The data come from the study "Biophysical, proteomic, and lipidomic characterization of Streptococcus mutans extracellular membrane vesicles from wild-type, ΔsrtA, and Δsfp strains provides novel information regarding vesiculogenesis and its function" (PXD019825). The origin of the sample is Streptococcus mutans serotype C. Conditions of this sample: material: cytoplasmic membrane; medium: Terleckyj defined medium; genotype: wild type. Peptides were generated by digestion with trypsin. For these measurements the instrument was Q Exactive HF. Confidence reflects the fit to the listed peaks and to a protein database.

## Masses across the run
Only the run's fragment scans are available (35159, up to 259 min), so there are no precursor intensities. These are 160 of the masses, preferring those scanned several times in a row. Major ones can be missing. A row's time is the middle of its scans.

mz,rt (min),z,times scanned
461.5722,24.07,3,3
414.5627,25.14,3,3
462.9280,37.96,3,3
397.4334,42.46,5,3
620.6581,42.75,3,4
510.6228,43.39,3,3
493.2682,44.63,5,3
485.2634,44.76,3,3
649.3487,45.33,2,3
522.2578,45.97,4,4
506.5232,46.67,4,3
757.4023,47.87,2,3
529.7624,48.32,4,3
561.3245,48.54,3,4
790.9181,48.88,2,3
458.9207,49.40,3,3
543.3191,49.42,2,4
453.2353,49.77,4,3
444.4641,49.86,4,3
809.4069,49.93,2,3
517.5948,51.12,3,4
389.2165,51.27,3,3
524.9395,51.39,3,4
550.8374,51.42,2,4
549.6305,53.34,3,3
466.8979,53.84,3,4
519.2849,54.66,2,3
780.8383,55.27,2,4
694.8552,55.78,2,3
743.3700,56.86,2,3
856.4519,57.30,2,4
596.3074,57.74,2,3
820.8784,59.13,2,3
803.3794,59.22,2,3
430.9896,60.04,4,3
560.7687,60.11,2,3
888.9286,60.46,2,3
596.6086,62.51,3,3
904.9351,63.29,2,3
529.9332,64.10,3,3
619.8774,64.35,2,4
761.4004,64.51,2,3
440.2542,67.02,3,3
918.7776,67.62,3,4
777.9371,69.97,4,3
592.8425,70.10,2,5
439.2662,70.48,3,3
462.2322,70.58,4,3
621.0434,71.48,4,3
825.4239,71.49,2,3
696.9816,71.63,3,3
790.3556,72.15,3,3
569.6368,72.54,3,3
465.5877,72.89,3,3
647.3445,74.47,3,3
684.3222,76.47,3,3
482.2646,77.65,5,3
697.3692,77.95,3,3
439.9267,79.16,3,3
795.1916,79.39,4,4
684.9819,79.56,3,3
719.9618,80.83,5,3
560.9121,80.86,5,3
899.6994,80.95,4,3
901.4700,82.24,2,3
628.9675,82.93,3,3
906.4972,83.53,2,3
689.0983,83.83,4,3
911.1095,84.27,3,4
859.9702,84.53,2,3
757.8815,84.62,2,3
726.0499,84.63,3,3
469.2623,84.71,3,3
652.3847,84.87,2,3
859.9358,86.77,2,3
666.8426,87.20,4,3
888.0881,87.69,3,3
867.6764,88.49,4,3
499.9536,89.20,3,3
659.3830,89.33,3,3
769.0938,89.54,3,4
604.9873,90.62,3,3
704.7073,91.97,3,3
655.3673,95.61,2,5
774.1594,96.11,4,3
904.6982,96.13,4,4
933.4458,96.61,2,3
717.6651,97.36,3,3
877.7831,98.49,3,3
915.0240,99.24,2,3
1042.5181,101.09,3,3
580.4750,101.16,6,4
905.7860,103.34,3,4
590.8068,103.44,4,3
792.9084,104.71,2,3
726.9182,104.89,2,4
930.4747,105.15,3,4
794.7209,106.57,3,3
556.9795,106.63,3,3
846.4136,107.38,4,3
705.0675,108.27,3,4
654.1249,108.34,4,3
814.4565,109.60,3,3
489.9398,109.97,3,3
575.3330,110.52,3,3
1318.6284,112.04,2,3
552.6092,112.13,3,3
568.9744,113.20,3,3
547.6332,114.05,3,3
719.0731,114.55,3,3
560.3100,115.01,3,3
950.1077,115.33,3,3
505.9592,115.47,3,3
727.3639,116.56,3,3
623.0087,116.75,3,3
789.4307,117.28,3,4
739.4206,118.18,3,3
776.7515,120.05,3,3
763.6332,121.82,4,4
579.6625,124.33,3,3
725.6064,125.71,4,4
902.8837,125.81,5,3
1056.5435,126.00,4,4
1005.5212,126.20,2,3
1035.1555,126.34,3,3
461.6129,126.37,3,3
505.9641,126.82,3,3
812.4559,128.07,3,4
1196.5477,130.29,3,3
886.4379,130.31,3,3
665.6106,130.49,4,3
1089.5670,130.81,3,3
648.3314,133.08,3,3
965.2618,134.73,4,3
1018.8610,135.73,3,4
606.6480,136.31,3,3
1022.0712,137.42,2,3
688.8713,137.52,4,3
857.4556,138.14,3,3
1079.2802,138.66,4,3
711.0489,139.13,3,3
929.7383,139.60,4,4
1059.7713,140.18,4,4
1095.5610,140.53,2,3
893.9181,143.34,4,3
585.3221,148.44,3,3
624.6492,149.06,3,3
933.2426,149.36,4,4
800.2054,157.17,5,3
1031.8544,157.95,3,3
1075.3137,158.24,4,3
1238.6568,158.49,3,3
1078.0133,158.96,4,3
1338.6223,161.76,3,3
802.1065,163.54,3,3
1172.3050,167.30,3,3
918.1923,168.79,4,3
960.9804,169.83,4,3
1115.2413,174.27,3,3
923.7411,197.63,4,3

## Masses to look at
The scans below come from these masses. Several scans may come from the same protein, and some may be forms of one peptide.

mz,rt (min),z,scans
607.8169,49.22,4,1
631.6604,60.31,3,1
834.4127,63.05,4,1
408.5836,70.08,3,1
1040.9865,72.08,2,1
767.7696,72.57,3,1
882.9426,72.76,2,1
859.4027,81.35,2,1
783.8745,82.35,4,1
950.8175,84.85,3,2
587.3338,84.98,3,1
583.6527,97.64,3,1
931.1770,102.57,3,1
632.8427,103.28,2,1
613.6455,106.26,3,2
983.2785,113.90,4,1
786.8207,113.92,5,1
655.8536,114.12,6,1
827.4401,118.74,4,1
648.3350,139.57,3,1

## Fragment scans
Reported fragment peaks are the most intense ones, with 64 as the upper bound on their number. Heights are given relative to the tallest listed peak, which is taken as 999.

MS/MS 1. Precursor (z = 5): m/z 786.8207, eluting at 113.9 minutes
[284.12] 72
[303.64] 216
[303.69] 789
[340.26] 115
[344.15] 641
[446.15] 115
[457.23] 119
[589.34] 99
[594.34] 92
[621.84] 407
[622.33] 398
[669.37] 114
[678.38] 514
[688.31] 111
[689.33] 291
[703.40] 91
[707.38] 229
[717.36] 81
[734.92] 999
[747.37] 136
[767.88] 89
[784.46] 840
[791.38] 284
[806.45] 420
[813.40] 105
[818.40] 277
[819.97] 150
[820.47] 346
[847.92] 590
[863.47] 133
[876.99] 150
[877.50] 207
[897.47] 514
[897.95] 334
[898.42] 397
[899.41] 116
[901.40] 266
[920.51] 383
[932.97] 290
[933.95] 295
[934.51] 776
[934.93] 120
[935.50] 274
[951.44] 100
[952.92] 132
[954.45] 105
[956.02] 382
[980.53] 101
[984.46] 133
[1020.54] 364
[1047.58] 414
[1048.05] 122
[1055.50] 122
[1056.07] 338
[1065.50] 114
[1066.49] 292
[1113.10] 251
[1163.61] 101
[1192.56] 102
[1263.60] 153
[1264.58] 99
Top candidate: VNVVHSAVGAINESDITLAEASNAVIIGFNVRPTPQAR (probable)
Peak assignments: 669.37 is y6, 621.84 is y11²⁺, 678.38 is y12²⁺, 734.92 is y13²⁺, 784.46 is y14²⁺, 819.97 is y15²⁺, 876.99 is y16²⁺, 920.51 is y17²⁺, 956.02 is y18²⁺, 1020.54 is y19²⁺, 1056.07 is y20²⁺, 707.38 is b7, 806.45 is b8, 863.47 is b9, 934.51 is b10, 1047.58 is b11, 446.15 is internal-NESD, 877.50 is y16²⁺ M+1

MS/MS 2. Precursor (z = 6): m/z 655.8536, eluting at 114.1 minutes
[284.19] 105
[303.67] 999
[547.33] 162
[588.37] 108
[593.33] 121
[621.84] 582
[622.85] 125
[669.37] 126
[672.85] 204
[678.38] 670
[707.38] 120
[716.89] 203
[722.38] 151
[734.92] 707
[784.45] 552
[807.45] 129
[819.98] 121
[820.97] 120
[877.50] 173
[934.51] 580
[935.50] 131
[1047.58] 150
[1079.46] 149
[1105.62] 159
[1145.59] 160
Same neutral mass as scan 1, in a different charge state and at about the same time. The peaks in common include scan 1's b10, b11, y6, y11²⁺, y12²⁺, y13²⁺, y14²⁺ and y15²⁺.
Top candidate: VNVVHSAVGAINESDITLAEASNAVIIGFNVRPTPQAR (probable)
Peak assignments: 669.37 is y6, 593.33 is y10²⁺, 621.84 is y11²⁺, 678.38 is y12²⁺, 734.92 is y13²⁺, 784.45 is y14²⁺, 819.98 is y15²⁺, 707.38 is b7, 934.51 is b10, 1047.58 is b11, 807.45 is y7-H2O, 284.19 is internal-AVI

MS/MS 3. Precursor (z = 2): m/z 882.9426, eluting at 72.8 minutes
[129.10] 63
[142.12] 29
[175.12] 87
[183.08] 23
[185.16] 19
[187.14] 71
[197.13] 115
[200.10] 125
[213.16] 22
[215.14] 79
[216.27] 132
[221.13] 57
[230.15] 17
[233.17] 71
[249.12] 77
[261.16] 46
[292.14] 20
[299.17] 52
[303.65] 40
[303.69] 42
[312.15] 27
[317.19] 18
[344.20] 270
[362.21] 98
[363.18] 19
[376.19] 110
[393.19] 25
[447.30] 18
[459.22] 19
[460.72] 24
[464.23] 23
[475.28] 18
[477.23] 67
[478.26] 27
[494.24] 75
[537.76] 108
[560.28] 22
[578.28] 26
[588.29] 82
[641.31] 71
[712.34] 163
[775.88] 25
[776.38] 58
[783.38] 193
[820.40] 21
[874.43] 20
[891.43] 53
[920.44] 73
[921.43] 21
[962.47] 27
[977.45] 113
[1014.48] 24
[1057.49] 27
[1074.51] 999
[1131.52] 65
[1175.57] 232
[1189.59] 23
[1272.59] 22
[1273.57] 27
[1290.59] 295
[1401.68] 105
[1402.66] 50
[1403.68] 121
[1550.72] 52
Top candidate: ITFLDTPGHAAFTSMR (secure)
Peak assignments: 175.12 is y1, 393.19 is y3, 494.24 is y4, 641.31 is y5, 712.34 is y6, 783.38 is y7, 920.44 is y8, 460.72 is y8²⁺, 977.45 is y9, 1074.51 is y10, 537.76 is y10²⁺, 1175.57 is y11, 588.29 is y11²⁺, 1290.59 is y12, 1403.68 is y13, 1550.72 is y14, 775.88 is y14²⁺, 215.14 is b2, 362.21 is b3, 475.28 is b4, 1057.49 is y10-NH3, 1272.59 is y12-H2O, 1273.57 is y12-NH3, 197.13 is b2-H2O, 344.20 is b3-H2O, 187.14 is a2, 447.30 is a4, 874.43 is p-NH3²⁺, 221.13 is internal-TF-CO, 233.17 is internal-FL-CO, 249.12 is internal-TF, 261.16 is internal-FL, 292.14 is internal-PGH, 363.18 is internal-PGHA, 376.19 is internal-FLD, 477.23 is internal-TFLD

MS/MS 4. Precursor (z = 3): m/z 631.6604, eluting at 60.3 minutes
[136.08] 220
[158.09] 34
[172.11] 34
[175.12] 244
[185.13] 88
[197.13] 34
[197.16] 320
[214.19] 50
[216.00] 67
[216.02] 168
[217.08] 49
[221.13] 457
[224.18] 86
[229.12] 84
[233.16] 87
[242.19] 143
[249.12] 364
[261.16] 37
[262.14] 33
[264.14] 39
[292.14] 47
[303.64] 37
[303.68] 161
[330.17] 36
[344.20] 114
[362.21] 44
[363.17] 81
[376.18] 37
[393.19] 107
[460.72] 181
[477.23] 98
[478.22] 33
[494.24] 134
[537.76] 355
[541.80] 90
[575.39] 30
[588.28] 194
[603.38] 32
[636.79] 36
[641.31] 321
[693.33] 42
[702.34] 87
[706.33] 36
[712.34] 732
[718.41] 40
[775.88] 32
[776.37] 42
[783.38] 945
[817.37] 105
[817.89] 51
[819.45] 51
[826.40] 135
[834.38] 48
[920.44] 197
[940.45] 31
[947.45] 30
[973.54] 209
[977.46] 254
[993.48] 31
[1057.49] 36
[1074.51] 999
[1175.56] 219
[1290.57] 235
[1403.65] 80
Relative to scan 3, the neutral mass is about 128.09 Da heavier. Recurring here: that scan's y8, y8²⁺, y9, y10, y10²⁺, y11, y11²⁺ and y14²⁺. Shifted by that mass: that scan's b4 to 603.38 (b5 here).
Top candidate: KITFLDTPGHAAFTSMR (secure)
Peak assignments: 175.12 is y1, 393.19 is y3, 494.24 is y4, 641.31 is y5, 712.34 is y6, 783.38 is y7, 920.44 is y8, 460.72 is y8²⁺, 977.46 is y9, 1074.51 is y10, 537.76 is y10²⁺, 1175.56 is y11, 588.28 is y11²⁺, 702.34 is y13²⁺, 775.88 is y14²⁺, 826.40 is y15²⁺, 242.19 is b2, 603.38 is b5, 718.41 is b6, 819.45 is b7, 973.54 is b9, 158.09 is y1-NH3, 1057.49 is y10-NH3, 636.79 is y12-H2O²⁺, 693.33 is y13-H2O²⁺, 817.89 is y15-NH3²⁺, 224.18 is b2-H2O, 214.19 is a2, 575.39 is a5, 217.08 is internal-DT, 221.13 is internal-TF-CO, 229.12 is internal-LD, 233.16 is internal-FL-CO, 249.12 is internal-TF, 261.16 is internal-FL, 292.14 is internal-PGH, 330.17 is internal-LDT, 344.20 is internal-ITF-H2O, 362.21 is internal-ITF, 363.17 is internal-PGHA, 477.23 is internal-TFLD, 776.37 is y14²⁺ M+1

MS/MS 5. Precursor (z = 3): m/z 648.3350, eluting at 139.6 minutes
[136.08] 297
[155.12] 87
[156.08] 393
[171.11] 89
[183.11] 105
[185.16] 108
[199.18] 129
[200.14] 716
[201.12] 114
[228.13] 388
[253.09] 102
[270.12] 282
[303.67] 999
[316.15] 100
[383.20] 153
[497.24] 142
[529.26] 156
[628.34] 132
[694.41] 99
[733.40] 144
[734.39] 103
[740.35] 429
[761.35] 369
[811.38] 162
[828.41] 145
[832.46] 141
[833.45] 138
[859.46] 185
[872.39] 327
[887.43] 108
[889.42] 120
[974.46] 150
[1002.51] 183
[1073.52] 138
Top candidate: NLETAVEAIIQTYNLNH (secure)
Peak assignments: 156.08 is y1, 270.12 is y2, 383.20 is y3, 497.24 is y4, 761.35 is y6, 889.42 is y7, 1002.51 is y8, 228.13 is b2, 529.26 is b5, 628.34 is b6, 828.41 is b8, 253.09 is y2-NH3, 872.39 is y7-NH3, 734.39 is y13-H2O²⁺, 740.35 is b7-NH3, 811.38 is b8-NH3, 200.14 is a2, 171.11 is internal-AV, 136.08 is imm Y

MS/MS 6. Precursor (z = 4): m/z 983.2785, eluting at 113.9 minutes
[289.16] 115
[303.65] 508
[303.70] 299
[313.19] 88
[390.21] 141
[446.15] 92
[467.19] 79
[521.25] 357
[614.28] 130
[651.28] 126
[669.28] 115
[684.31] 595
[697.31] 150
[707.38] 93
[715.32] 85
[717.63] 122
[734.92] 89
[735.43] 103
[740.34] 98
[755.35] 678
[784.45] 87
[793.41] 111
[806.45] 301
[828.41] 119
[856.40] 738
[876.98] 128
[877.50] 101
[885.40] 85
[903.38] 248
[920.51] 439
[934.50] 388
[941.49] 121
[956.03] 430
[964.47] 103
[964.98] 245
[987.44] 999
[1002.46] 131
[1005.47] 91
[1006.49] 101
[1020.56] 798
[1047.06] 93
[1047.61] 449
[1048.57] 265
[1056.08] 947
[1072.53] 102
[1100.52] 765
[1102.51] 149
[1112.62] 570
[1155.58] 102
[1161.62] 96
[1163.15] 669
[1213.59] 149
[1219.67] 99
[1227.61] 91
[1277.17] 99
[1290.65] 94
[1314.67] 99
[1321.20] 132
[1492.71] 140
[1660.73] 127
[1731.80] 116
The same neutral mass as scan 2, at another charge and at about the same time. Recurring here: that scan's b7, b10, y13²⁺ and y14²⁺.
Top candidate: VNVVHSAVGAINESDITLAEASNAVIIGFNVRPTPQAR (probable)
Peak assignments: 734.92 is y13²⁺, 784.45 is y14²⁺, 876.98 is y16²⁺, 920.51 is y17²⁺, 956.03 is y18²⁺, 1020.56 is y19²⁺, 1056.08 is y20²⁺, 1112.62 is y21²⁺, 1163.15 is y22²⁺, 1219.67 is y23²⁺, 1277.17 is y24²⁺, 313.19 is b3, 707.38 is b7, 806.45 is b8, 934.50 is b10, 1047.61 is b11, 1161.62 is b12, 1492.71 is b15, 1047.06 is y20-H2O²⁺, 735.43 is y13²⁺ M+1
Probably mixed in: TATYSYYAVPVAGSSDTLLMTAYMTNR/3 at m/z 983.13, with 289.16 is y2, 390.21 is y3, 521.25 is y4, 684.31 is y5, 755.35 is y6, 856.40 is y7, 987.44 is y8, 1100.52 is y9, 1731.80 is y16

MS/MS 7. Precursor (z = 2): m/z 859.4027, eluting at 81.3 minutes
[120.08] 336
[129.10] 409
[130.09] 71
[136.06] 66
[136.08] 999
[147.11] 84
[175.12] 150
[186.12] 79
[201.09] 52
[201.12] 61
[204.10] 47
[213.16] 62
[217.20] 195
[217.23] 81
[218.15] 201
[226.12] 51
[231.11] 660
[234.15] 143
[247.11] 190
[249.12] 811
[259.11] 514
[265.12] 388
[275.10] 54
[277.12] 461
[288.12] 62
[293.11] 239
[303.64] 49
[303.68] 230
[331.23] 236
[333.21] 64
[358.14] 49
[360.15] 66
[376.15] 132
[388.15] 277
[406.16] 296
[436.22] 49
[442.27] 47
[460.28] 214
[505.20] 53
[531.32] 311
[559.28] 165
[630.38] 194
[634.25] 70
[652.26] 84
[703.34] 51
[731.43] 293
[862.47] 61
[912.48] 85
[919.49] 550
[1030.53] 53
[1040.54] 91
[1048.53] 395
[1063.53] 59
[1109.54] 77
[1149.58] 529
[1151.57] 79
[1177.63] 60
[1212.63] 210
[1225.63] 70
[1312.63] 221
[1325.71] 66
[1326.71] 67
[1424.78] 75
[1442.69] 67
Top candidate: EFEYTEGMTVAEIAK (secure)
Peak assignments: 147.11 is y1, 218.15 is y2, 331.23 is y3, 460.28 is y4, 531.32 is y5, 630.38 is y6, 731.43 is y7, 862.47 is y8, 919.49 is y9, 1048.53 is y10, 1149.58 is y11, 277.12 is b2, 406.16 is b3, 129.10 is y1-H2O, 130.09 is y1-NH3, 201.12 is y2-NH3, 1030.53 is y10-H2O, 259.11 is b2-H2O, 388.15 is b3-H2O, 652.26 is b5-H2O, 249.12 is a2, 201.09 is internal-AE, 247.11 is internal-YT-H2O, 265.12 is internal-YT, 275.10 is internal-EY-H2O, 288.12 is internal-TEG, 293.11 is internal-EY, 120.08 is imm F, 136.08 is imm Y

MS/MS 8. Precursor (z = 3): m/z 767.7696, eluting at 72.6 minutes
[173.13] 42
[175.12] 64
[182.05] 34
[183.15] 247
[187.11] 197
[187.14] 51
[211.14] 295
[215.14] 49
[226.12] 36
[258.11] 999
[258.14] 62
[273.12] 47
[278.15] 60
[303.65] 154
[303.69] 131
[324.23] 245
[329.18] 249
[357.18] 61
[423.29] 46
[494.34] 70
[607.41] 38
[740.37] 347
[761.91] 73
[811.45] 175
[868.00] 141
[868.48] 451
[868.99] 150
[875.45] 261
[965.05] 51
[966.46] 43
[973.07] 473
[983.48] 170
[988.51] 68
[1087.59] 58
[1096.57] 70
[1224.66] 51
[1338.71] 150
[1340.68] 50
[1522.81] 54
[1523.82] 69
Top candidate: AADVPIIVAINKIDKPGANPER (secure)
Peak assignments: 175.12 is y1, 740.37 is y7, 868.48 is y8, 983.48 is y9, 1096.57 is y10, 1224.66 is y11, 1338.71 is y12, 1522.81 is y14, 761.91 is y14²⁺, 811.45 is y15²⁺, 868.00 is y16²⁺, 973.07 is y18²⁺, 258.11 is b3, 357.18 is b4, 966.46 is y9-NH3, 329.18 is a4, 183.15 is internal-PI-CO, 211.14 is internal-PI, 226.12 is internal-PGA, 324.23 is internal-PII, 423.29 is internal-VPII, 494.34 is internal-PIIVA, 607.41 is internal-PIIVAI, 1523.82 is y14 M+1

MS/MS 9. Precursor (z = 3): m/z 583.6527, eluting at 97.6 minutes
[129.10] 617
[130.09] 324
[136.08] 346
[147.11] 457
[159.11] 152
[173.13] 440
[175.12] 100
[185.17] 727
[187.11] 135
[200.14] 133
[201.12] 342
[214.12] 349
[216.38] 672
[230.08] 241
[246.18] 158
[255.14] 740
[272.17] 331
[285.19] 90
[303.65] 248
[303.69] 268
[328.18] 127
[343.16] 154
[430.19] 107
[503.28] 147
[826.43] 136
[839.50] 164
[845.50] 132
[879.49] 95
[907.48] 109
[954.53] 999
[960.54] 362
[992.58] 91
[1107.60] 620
Top candidate: VSLDNLFDTLKAGEVK (probable)
Peak assignments: 147.11 is y1, 246.18 is y2, 503.28 is y5, 845.50 is y8, 960.54 is y9, 1107.60 is y10, 187.11 is b2, 129.10 is y1-H2O, 130.09 is y1-NH3, 159.11 is a2, 343.16 is internal-LDN, 430.19 is internal-SLDN

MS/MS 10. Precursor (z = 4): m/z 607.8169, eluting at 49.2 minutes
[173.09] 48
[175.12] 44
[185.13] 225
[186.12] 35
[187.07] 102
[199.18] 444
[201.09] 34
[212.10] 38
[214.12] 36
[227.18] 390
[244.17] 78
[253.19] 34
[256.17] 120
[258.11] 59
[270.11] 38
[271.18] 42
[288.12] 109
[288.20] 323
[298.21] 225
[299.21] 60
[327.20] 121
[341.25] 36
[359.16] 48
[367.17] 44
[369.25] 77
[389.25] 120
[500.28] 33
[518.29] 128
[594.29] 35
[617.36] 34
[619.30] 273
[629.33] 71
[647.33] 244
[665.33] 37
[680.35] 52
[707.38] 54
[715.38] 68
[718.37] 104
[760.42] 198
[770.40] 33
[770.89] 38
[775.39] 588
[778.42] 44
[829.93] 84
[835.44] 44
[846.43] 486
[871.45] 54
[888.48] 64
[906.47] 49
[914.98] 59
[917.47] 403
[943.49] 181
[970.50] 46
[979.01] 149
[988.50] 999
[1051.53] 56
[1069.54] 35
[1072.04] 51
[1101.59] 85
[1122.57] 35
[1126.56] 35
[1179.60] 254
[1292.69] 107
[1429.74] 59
Top candidate: IATGEAGGITQHIGAYQIEEGGKK (secure)
Peak assignments: 389.25 is y4, 518.29 is y5, 647.33 is y6, 760.42 is y7, 888.48 is y8, 1051.53 is y9, 1122.57 is y10, 1179.60 is y11, 1292.69 is y12, 1429.74 is y13, 715.38 is y13²⁺, 829.93 is y15²⁺, 914.98 is y17²⁺, 943.49 is y18²⁺, 629.33 is y18³⁺, 979.01 is y19²⁺, 1072.04 is y21²⁺, 185.13 is b2, 770.40 is b9, 871.45 is b10, 770.89 is b16²⁺, 500.28 is y5-H2O, 906.47 is y17-NH3²⁺, 970.50 is y19-NH3²⁺, 680.35 is b15-H2O²⁺, 258.11 is internal-GEA, 270.11 is internal-TGE-H2O, 288.12 is internal-TGE, 359.16 is internal-ATGE, 367.17 is internal-TQH
Probably mixed in: ILAAAGVSEDIR/2 at m/z 607.84, with 175.12 is y1, 227.18 is b2, 288.20 is y2, 298.21 is b3, 369.25 is b4, 619.30 is y5, 718.37 is y6, 775.39 is y7, 846.43 is y8, 917.47 is y9, 988.50 is y10, 1101.59 is y11

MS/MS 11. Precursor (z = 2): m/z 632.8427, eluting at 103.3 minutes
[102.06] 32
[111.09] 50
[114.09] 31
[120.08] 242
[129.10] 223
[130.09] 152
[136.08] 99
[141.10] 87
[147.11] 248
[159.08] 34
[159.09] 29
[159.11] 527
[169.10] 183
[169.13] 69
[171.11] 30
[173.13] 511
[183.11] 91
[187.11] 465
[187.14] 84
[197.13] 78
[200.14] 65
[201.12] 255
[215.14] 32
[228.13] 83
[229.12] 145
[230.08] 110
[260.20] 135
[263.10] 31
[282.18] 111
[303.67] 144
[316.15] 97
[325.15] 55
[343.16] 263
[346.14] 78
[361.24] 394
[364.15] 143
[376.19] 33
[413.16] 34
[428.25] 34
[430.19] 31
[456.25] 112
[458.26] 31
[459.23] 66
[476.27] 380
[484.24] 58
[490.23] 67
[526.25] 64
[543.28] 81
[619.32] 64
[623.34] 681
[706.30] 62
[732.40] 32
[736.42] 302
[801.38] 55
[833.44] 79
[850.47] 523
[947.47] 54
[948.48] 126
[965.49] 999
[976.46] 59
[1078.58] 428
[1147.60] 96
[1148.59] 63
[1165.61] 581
Relative to scan 9, the neutral mass is about 484.27 Da lighter. The peaks in common include scan 9's b2 and y1. Moved by the same mass: scan 9's y8 to 361.24 (y3 here), y9 to 476.27 (y4 here), y10 to 623.34 (y5 here).
Top candidate: VSLDNLFDTLK (secure)
Peak assignments: 147.11 is y1, 260.20 is y2, 361.24 is y3, 476.27 is y4, 623.34 is y5, 736.42 is y6, 850.47 is y7, 965.49 is y8, 1078.58 is y9, 1165.61 is y10, 187.11 is b2, 129.10 is y1-H2O, 130.09 is y1-NH3, 458.26 is y4-H2O, 833.44 is y7-NH3, 1147.60 is y10-H2O, 1148.59 is y10-NH3, 169.10 is b2-H2O, 282.18 is b3-H2O, 159.11 is a2, 173.13 is internal-SL-CO, 183.11 is internal-SL-H2O, 187.14 is internal-TL-CO, 197.13 is internal-TL-H2O, 200.14 is internal-NL-CO, 201.12 is internal-SL, 215.14 is internal-TL, 228.13 is internal-NL, 229.12 is internal-LD, 230.08 is internal-DN, 263.10 is internal-FD, 316.15 is internal-SLD, 343.16 is internal-LDN, 346.14 is internal-FDT-H2O, 364.15 is internal-FDT, 376.19 is internal-LFD, 430.19 is internal-SLDN, 490.23 is internal-DNLF, 120.08 is imm F

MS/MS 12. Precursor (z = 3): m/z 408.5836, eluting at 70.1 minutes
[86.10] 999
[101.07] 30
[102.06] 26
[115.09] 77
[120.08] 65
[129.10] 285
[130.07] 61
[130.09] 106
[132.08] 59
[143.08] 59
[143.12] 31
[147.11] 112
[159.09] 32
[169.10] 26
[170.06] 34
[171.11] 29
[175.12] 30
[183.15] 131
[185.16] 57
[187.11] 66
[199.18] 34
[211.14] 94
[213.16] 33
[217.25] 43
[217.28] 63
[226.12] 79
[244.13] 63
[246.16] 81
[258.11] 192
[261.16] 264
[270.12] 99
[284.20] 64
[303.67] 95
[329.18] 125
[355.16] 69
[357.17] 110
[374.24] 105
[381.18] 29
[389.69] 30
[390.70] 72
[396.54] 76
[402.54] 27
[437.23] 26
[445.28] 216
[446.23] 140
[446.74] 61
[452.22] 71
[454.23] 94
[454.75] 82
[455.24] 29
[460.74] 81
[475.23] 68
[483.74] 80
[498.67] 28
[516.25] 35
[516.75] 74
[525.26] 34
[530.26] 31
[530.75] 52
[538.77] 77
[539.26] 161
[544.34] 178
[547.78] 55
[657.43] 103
Compared with scan 8, the neutral mass is about 1077.56 Da lighter. Shared peaks include that scan's b3 and b4. Shifted by that mass: that scan's y12 to 261.16 (y2 here).
Top candidate: AADVPIIVAINK (secure)
Peak assignments: 147.11 is y1, 261.16 is y2, 374.24 is y3, 445.28 is y4, 544.34 is y5, 657.43 is y6, 143.08 is b2, 258.11 is b3, 357.17 is b4, 454.23 is b5, 129.10 is y1-H2O, 130.09 is y1-NH3, 244.13 is y2-NH3, 115.09 is a2, 329.18 is a4, 143.12 is internal-VA-CO, 171.11 is internal-VA, 183.15 is internal-PI-CO, 185.16 is internal-IV-CO, 211.14 is internal-PI, 213.16 is internal-IV, 284.20 is internal-IVA, 86.10 is imm L/I

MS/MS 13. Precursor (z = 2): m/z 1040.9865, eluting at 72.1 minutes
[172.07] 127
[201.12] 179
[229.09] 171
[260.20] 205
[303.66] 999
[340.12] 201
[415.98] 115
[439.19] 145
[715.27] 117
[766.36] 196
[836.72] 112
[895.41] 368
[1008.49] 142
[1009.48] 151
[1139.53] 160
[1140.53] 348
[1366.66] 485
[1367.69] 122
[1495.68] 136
Top candidate: EVGNGQEGGLMIENYNDIK at M+1 (probable)
Peak assignments: 260.20 is y2, 766.36 is y6, 895.41 is y7, 1008.49 is y8, 1139.53 is y9, 1366.66 is y12, 1495.68 is y13, 439.19 is b5-H2O, 201.12 is a2, 172.07 is internal-GN, 229.09 is internal-GNG, 1140.53 is y9 M+1

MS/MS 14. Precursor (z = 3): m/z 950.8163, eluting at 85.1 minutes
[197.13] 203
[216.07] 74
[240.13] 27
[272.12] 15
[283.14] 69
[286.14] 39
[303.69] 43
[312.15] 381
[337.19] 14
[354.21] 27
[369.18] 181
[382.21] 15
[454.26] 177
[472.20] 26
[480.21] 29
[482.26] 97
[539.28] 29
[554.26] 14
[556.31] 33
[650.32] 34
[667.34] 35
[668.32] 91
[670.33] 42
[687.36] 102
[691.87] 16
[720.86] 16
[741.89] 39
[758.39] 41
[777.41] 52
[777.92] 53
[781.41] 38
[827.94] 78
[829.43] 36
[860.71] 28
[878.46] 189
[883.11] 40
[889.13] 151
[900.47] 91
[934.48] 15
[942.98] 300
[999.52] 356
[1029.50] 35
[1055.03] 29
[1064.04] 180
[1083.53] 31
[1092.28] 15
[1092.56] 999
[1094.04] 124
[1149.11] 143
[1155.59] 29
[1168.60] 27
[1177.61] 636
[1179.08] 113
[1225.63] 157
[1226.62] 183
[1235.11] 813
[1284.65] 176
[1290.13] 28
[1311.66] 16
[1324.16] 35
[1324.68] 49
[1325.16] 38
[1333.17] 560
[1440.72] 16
Top candidate: unassigned

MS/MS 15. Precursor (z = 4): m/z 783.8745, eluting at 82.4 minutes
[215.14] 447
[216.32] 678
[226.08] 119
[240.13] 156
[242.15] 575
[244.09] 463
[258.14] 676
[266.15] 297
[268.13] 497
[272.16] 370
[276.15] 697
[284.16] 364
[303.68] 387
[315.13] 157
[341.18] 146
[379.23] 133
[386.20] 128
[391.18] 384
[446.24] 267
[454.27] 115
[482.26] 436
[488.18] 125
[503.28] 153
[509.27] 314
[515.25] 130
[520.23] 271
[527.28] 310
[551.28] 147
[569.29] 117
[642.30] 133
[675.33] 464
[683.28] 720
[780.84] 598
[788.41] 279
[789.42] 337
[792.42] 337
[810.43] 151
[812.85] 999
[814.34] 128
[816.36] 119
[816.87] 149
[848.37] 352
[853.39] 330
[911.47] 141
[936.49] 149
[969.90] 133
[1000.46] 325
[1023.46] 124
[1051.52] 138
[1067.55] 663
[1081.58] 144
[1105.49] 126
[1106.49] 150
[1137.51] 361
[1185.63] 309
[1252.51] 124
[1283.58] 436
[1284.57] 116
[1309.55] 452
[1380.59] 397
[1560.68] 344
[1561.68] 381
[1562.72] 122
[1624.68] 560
Top candidate: VAAPSTPVSITGLNEAPM[+15.9949]AGDHFAVYEDEK (secure)
Peak assignments: 276.15 is y2, 391.18 is y3, 520.23 is y4, 683.28 is y5, 853.39 is y7, 1000.46 is y8, 1137.51 is y9, 1309.55 is y11, 1380.59 is y12, 1624.68 is y14, 812.85 is y14²⁺, 848.37 is y15²⁺, 969.90 is y17²⁺, 1105.49 is y20²⁺, 242.15 is b3, 527.28 is b6, 810.43 is b9, 1081.58 is b12, 258.14 is y2-H2O, 1560.68 is y14-CH4SO, 780.84 is y14-CH4SO²⁺, 509.27 is b6-H2O, 792.42 is b9-H2O, 215.14 is internal-IT, 226.08 is internal-NE-H2O, 240.13 is internal-AAP, 244.09 is internal-NE, 266.15 is internal-PVS-H2O, 272.16 is internal-ITG, 284.16 is internal-PVS, 315.13 is internal-NEA, 386.20 is internal-TGLN, 482.26 is internal-PSTPV, 488.18 is internal-PM[+15.9949]AGD, 569.29 is internal-PSTPVS, 1561.68 is y14-CH4SO M+1

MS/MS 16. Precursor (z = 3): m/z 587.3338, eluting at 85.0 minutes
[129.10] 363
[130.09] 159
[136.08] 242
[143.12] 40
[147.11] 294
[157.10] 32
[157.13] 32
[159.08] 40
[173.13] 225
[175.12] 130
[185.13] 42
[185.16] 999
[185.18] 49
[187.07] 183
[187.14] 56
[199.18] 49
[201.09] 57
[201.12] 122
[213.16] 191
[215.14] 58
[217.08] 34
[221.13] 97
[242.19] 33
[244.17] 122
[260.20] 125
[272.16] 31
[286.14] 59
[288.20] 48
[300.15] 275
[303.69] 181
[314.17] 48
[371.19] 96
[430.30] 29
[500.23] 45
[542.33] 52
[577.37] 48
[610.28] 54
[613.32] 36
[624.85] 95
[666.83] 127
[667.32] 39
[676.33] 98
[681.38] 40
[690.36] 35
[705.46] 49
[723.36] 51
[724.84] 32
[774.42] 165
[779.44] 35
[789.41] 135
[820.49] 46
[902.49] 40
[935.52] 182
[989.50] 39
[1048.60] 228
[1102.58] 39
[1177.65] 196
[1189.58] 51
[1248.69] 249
Top candidate: LVGEIAEIDDKFAVIK (secure)
Peak assignments: 147.11 is y1, 260.20 is y2, 430.30 is y4, 577.37 is y5, 705.46 is y6, 820.49 is y7, 935.52 is y8, 1048.60 is y9, 1177.65 is y10, 1248.69 is y11, 624.85 is y11²⁺, 681.38 is y12²⁺, 774.42 is y14²⁺, 213.16 is b2, 129.10 is y1-H2O, 130.09 is y1-NH3, 185.16 is a2, 242.19 is a3, 157.10 is internal-VG, 157.13 is internal-IA-CO, 159.08 is internal-GE-CO, 185.13 is internal-IA, 187.07 is internal-GE, 201.09 is internal-AE, 286.14 is internal-VGE, 300.15 is internal-GEI, 314.17 is internal-EIA, 371.19 is internal-GEIA

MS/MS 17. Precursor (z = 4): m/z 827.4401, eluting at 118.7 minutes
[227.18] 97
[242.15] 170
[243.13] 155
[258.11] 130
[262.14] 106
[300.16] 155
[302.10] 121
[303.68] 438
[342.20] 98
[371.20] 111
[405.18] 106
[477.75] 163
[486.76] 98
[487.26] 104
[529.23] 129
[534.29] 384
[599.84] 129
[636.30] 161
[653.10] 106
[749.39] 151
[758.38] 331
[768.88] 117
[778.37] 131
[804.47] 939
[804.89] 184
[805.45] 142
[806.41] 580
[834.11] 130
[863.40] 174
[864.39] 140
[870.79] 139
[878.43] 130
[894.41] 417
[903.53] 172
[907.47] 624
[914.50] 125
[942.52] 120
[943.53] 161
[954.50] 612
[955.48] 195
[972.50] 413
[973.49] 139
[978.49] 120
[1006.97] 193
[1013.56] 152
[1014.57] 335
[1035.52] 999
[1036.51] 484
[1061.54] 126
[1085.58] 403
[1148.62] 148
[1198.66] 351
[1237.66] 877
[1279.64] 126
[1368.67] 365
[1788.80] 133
Top candidate: ARGASVTDITILIVAADDGVMPQTIEAINHSK (uncertain)
Peak assignments: 371.20 is y3, 1237.66 is y11, 1368.67 is y12, 758.38 is b8, 972.50 is b10, 486.76 is b10²⁺, 1085.58 is b11, 1198.66 is b12, 599.84 is b12²⁺, 1035.52 is b21²⁺, 954.50 is b10-H2O, 955.48 is b10-NH3, 477.75 is b10-H2O²⁺, 534.29 is b11-H2O²⁺, 242.15 is internal-VAA, 258.11 is internal-AAD, 302.10 is internal-ADD, 487.26 is b10²⁺ M+1

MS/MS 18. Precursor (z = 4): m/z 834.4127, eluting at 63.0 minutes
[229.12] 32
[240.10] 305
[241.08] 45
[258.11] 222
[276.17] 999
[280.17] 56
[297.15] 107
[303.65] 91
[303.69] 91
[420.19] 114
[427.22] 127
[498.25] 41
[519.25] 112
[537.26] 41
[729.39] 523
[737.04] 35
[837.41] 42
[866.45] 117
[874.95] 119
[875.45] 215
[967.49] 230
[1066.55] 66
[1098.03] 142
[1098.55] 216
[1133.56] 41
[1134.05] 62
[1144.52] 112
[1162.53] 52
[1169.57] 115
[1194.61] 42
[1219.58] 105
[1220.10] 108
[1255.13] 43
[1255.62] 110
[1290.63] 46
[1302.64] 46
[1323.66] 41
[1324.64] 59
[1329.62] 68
Top candidate: EQPTVEAAATAAPQAQPQTVEQVTHPAAVDTR with a sodium ion in place of a proton (+21.982 Da) (unlocalised) (uncertain)
Peak assignments: 276.17 is y2, 729.39 is y7, 866.45 is y8, 967.49 is y9, 1066.55 is y10, 1194.61 is y11, 837.41 is y15²⁺, 1098.03 is y20²⁺, 1133.56 is y21²⁺, 1255.13 is y24²⁺, 1290.63 is y25²⁺, 258.11 is b2, 240.10 is b2-H2O, 241.08 is b2-NH3, 537.26 is b5-H2O, 1219.58 is b13-H2O, 229.12 is internal-VE, 297.15 is internal-APQ, 498.25 is internal-PTVEA

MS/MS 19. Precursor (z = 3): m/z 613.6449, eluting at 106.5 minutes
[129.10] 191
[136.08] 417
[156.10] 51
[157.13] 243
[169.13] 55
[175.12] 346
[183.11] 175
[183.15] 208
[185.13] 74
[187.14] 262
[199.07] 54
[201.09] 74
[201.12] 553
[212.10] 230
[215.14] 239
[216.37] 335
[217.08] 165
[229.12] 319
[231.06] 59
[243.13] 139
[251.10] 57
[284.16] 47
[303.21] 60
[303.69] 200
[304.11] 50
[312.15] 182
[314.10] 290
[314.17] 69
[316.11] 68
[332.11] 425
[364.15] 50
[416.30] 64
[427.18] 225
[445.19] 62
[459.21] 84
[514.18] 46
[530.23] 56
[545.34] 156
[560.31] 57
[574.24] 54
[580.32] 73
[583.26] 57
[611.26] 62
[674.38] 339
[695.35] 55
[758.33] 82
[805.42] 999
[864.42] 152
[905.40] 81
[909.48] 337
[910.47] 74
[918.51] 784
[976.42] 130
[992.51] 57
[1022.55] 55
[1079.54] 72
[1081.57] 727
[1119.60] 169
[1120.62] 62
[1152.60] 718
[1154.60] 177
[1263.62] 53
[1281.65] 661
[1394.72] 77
Top candidate: IDDTIEAYIMEEIKR (secure)
Peak assignments: 175.12 is y1, 303.21 is y2, 416.30 is y3, 545.34 is y4, 674.38 is y5, 805.42 is y6, 918.51 is y7, 1081.57 is y8, 1152.60 is y9, 1281.65 is y10, 1394.72 is y11, 229.12 is b2, 445.19 is b4, 427.18 is b4-H2O, 201.12 is a2, 187.14 is internal-TI-CO, 199.07 is internal-DT-H2O, 201.09 is internal-EA, 215.14 is internal-TI, 217.08 is internal-DT, 231.06 is internal-DD, 243.13 is internal-IE, 314.10 is internal-DDT-H2O, 314.17 is internal-IEA, 332.11 is internal-DDT, 364.15 is internal-EAY, 459.21 is internal-DTIE, 136.08 is imm Y

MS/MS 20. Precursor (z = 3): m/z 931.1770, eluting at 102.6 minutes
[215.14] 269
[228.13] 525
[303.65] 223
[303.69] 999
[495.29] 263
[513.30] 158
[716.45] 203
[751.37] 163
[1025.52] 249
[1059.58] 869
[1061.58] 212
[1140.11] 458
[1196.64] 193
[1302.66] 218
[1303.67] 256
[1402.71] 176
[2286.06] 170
Top candidate: GAVATLLVQQGTLHVQDPIVVGN[+0.9840]TFGR (outside chance); else GAVATLLVQQGTLHVQ[+0.9840]DPIVVGNTFGR (outside chance); else GAVATLLVQ[+0.9840]QGTLHVQDPIVVGNTFGR (outside chance); else GAVATLLVQQ[+0.9840]GTLHVQDPIVVGNTFGR (outside chance)
Too few site-determining ions to place the modification firmly.
Peak assignments under the best match: 751.37 is y7, 1303.67 is y12, 1140.11 is y21²⁺, 228.13 is b3, 513.30 is b6, 1025.52 is y19-NH3²⁺, 495.29 is b6-H2O, 215.14 is internal-TL

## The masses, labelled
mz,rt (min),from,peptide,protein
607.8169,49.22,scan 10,IATGEAGGITQHIGAYQIEEGGKK,infB
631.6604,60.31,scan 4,KITFLDTPGHAAFTSMR,infB
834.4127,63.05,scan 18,EQPTVEAAATAAPQAQPQTVEQVTHPAAVDTR with a sodium ion in place of a proton (+21.982 Da) (unlocalised) (only a guess),"infB, if the peptide is right"
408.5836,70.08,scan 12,AADVPIIVAINK,infB
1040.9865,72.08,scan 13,EVGNGQEGGLMIENYNDIK at M+1,infB
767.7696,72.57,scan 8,AADVPIIVAINKIDKPGANPER,infB
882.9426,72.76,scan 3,ITFLDTPGHAAFTSMR,infB
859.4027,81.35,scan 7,EFEYTEGMTVAEIAK,infB
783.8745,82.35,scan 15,VAAPSTPVSITGLNEAPM[+15.9949]AGDHFAVYEDEK,infB
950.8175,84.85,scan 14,no label,-
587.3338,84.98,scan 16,LVGEIAEIDDKFAVIK,DUF2969 domain-containing protein (A0AAX1K484)
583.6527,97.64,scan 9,VSLDNLFDTLKAGEVK,infB
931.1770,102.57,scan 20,GAVATLLVQQGTLHVQDPIVVGN[+0.9840]TFGR (only a guess),"infB, if the peptide is right"
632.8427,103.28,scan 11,VSLDNLFDTLK,infB
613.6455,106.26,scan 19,IDDTIEAYIMEEIKR,infB
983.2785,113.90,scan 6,VNVVHSAVGAINESDITLAEASNAVIIGFNVRPTPQAR,infB
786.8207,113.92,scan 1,VNVVHSAVGAINESDITLAEASNAVIIGFNVRPTPQAR,infB
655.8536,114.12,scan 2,VNVVHSAVGAINESDITLAEASNAVIIGFNVRPTPQAR,infB
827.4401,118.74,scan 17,ARGASVTDITILIVAADDGVMPQTIEAINHSK (uncertain),"infB, if the peptide is right"
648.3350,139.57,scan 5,NLETAVEAIIQTYNLNH,DUF2969 domain-containing protein (A0AAX1K484)

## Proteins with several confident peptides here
- Scans 1, 2, 3, 4, 6, 7, 8, 9, 10, 11, 12, 13, 15 and 19: 12 peptides of Translation initiation factor IF-2 (infB, Q8DVP9). These scans cover residues 334-348, 445-484, 517-538, 648-677, 701-716, 747-784 and 883-916 of its 916 residues. Scans 17, 18 and 20 may belong here too.
- Scans 5 and 16: 2 peptides of DUF2969 domain-containing protein (IGS65_002290, A0AAX1K484). These scans cover residues 35-50 and 60-76 of its 76 residues.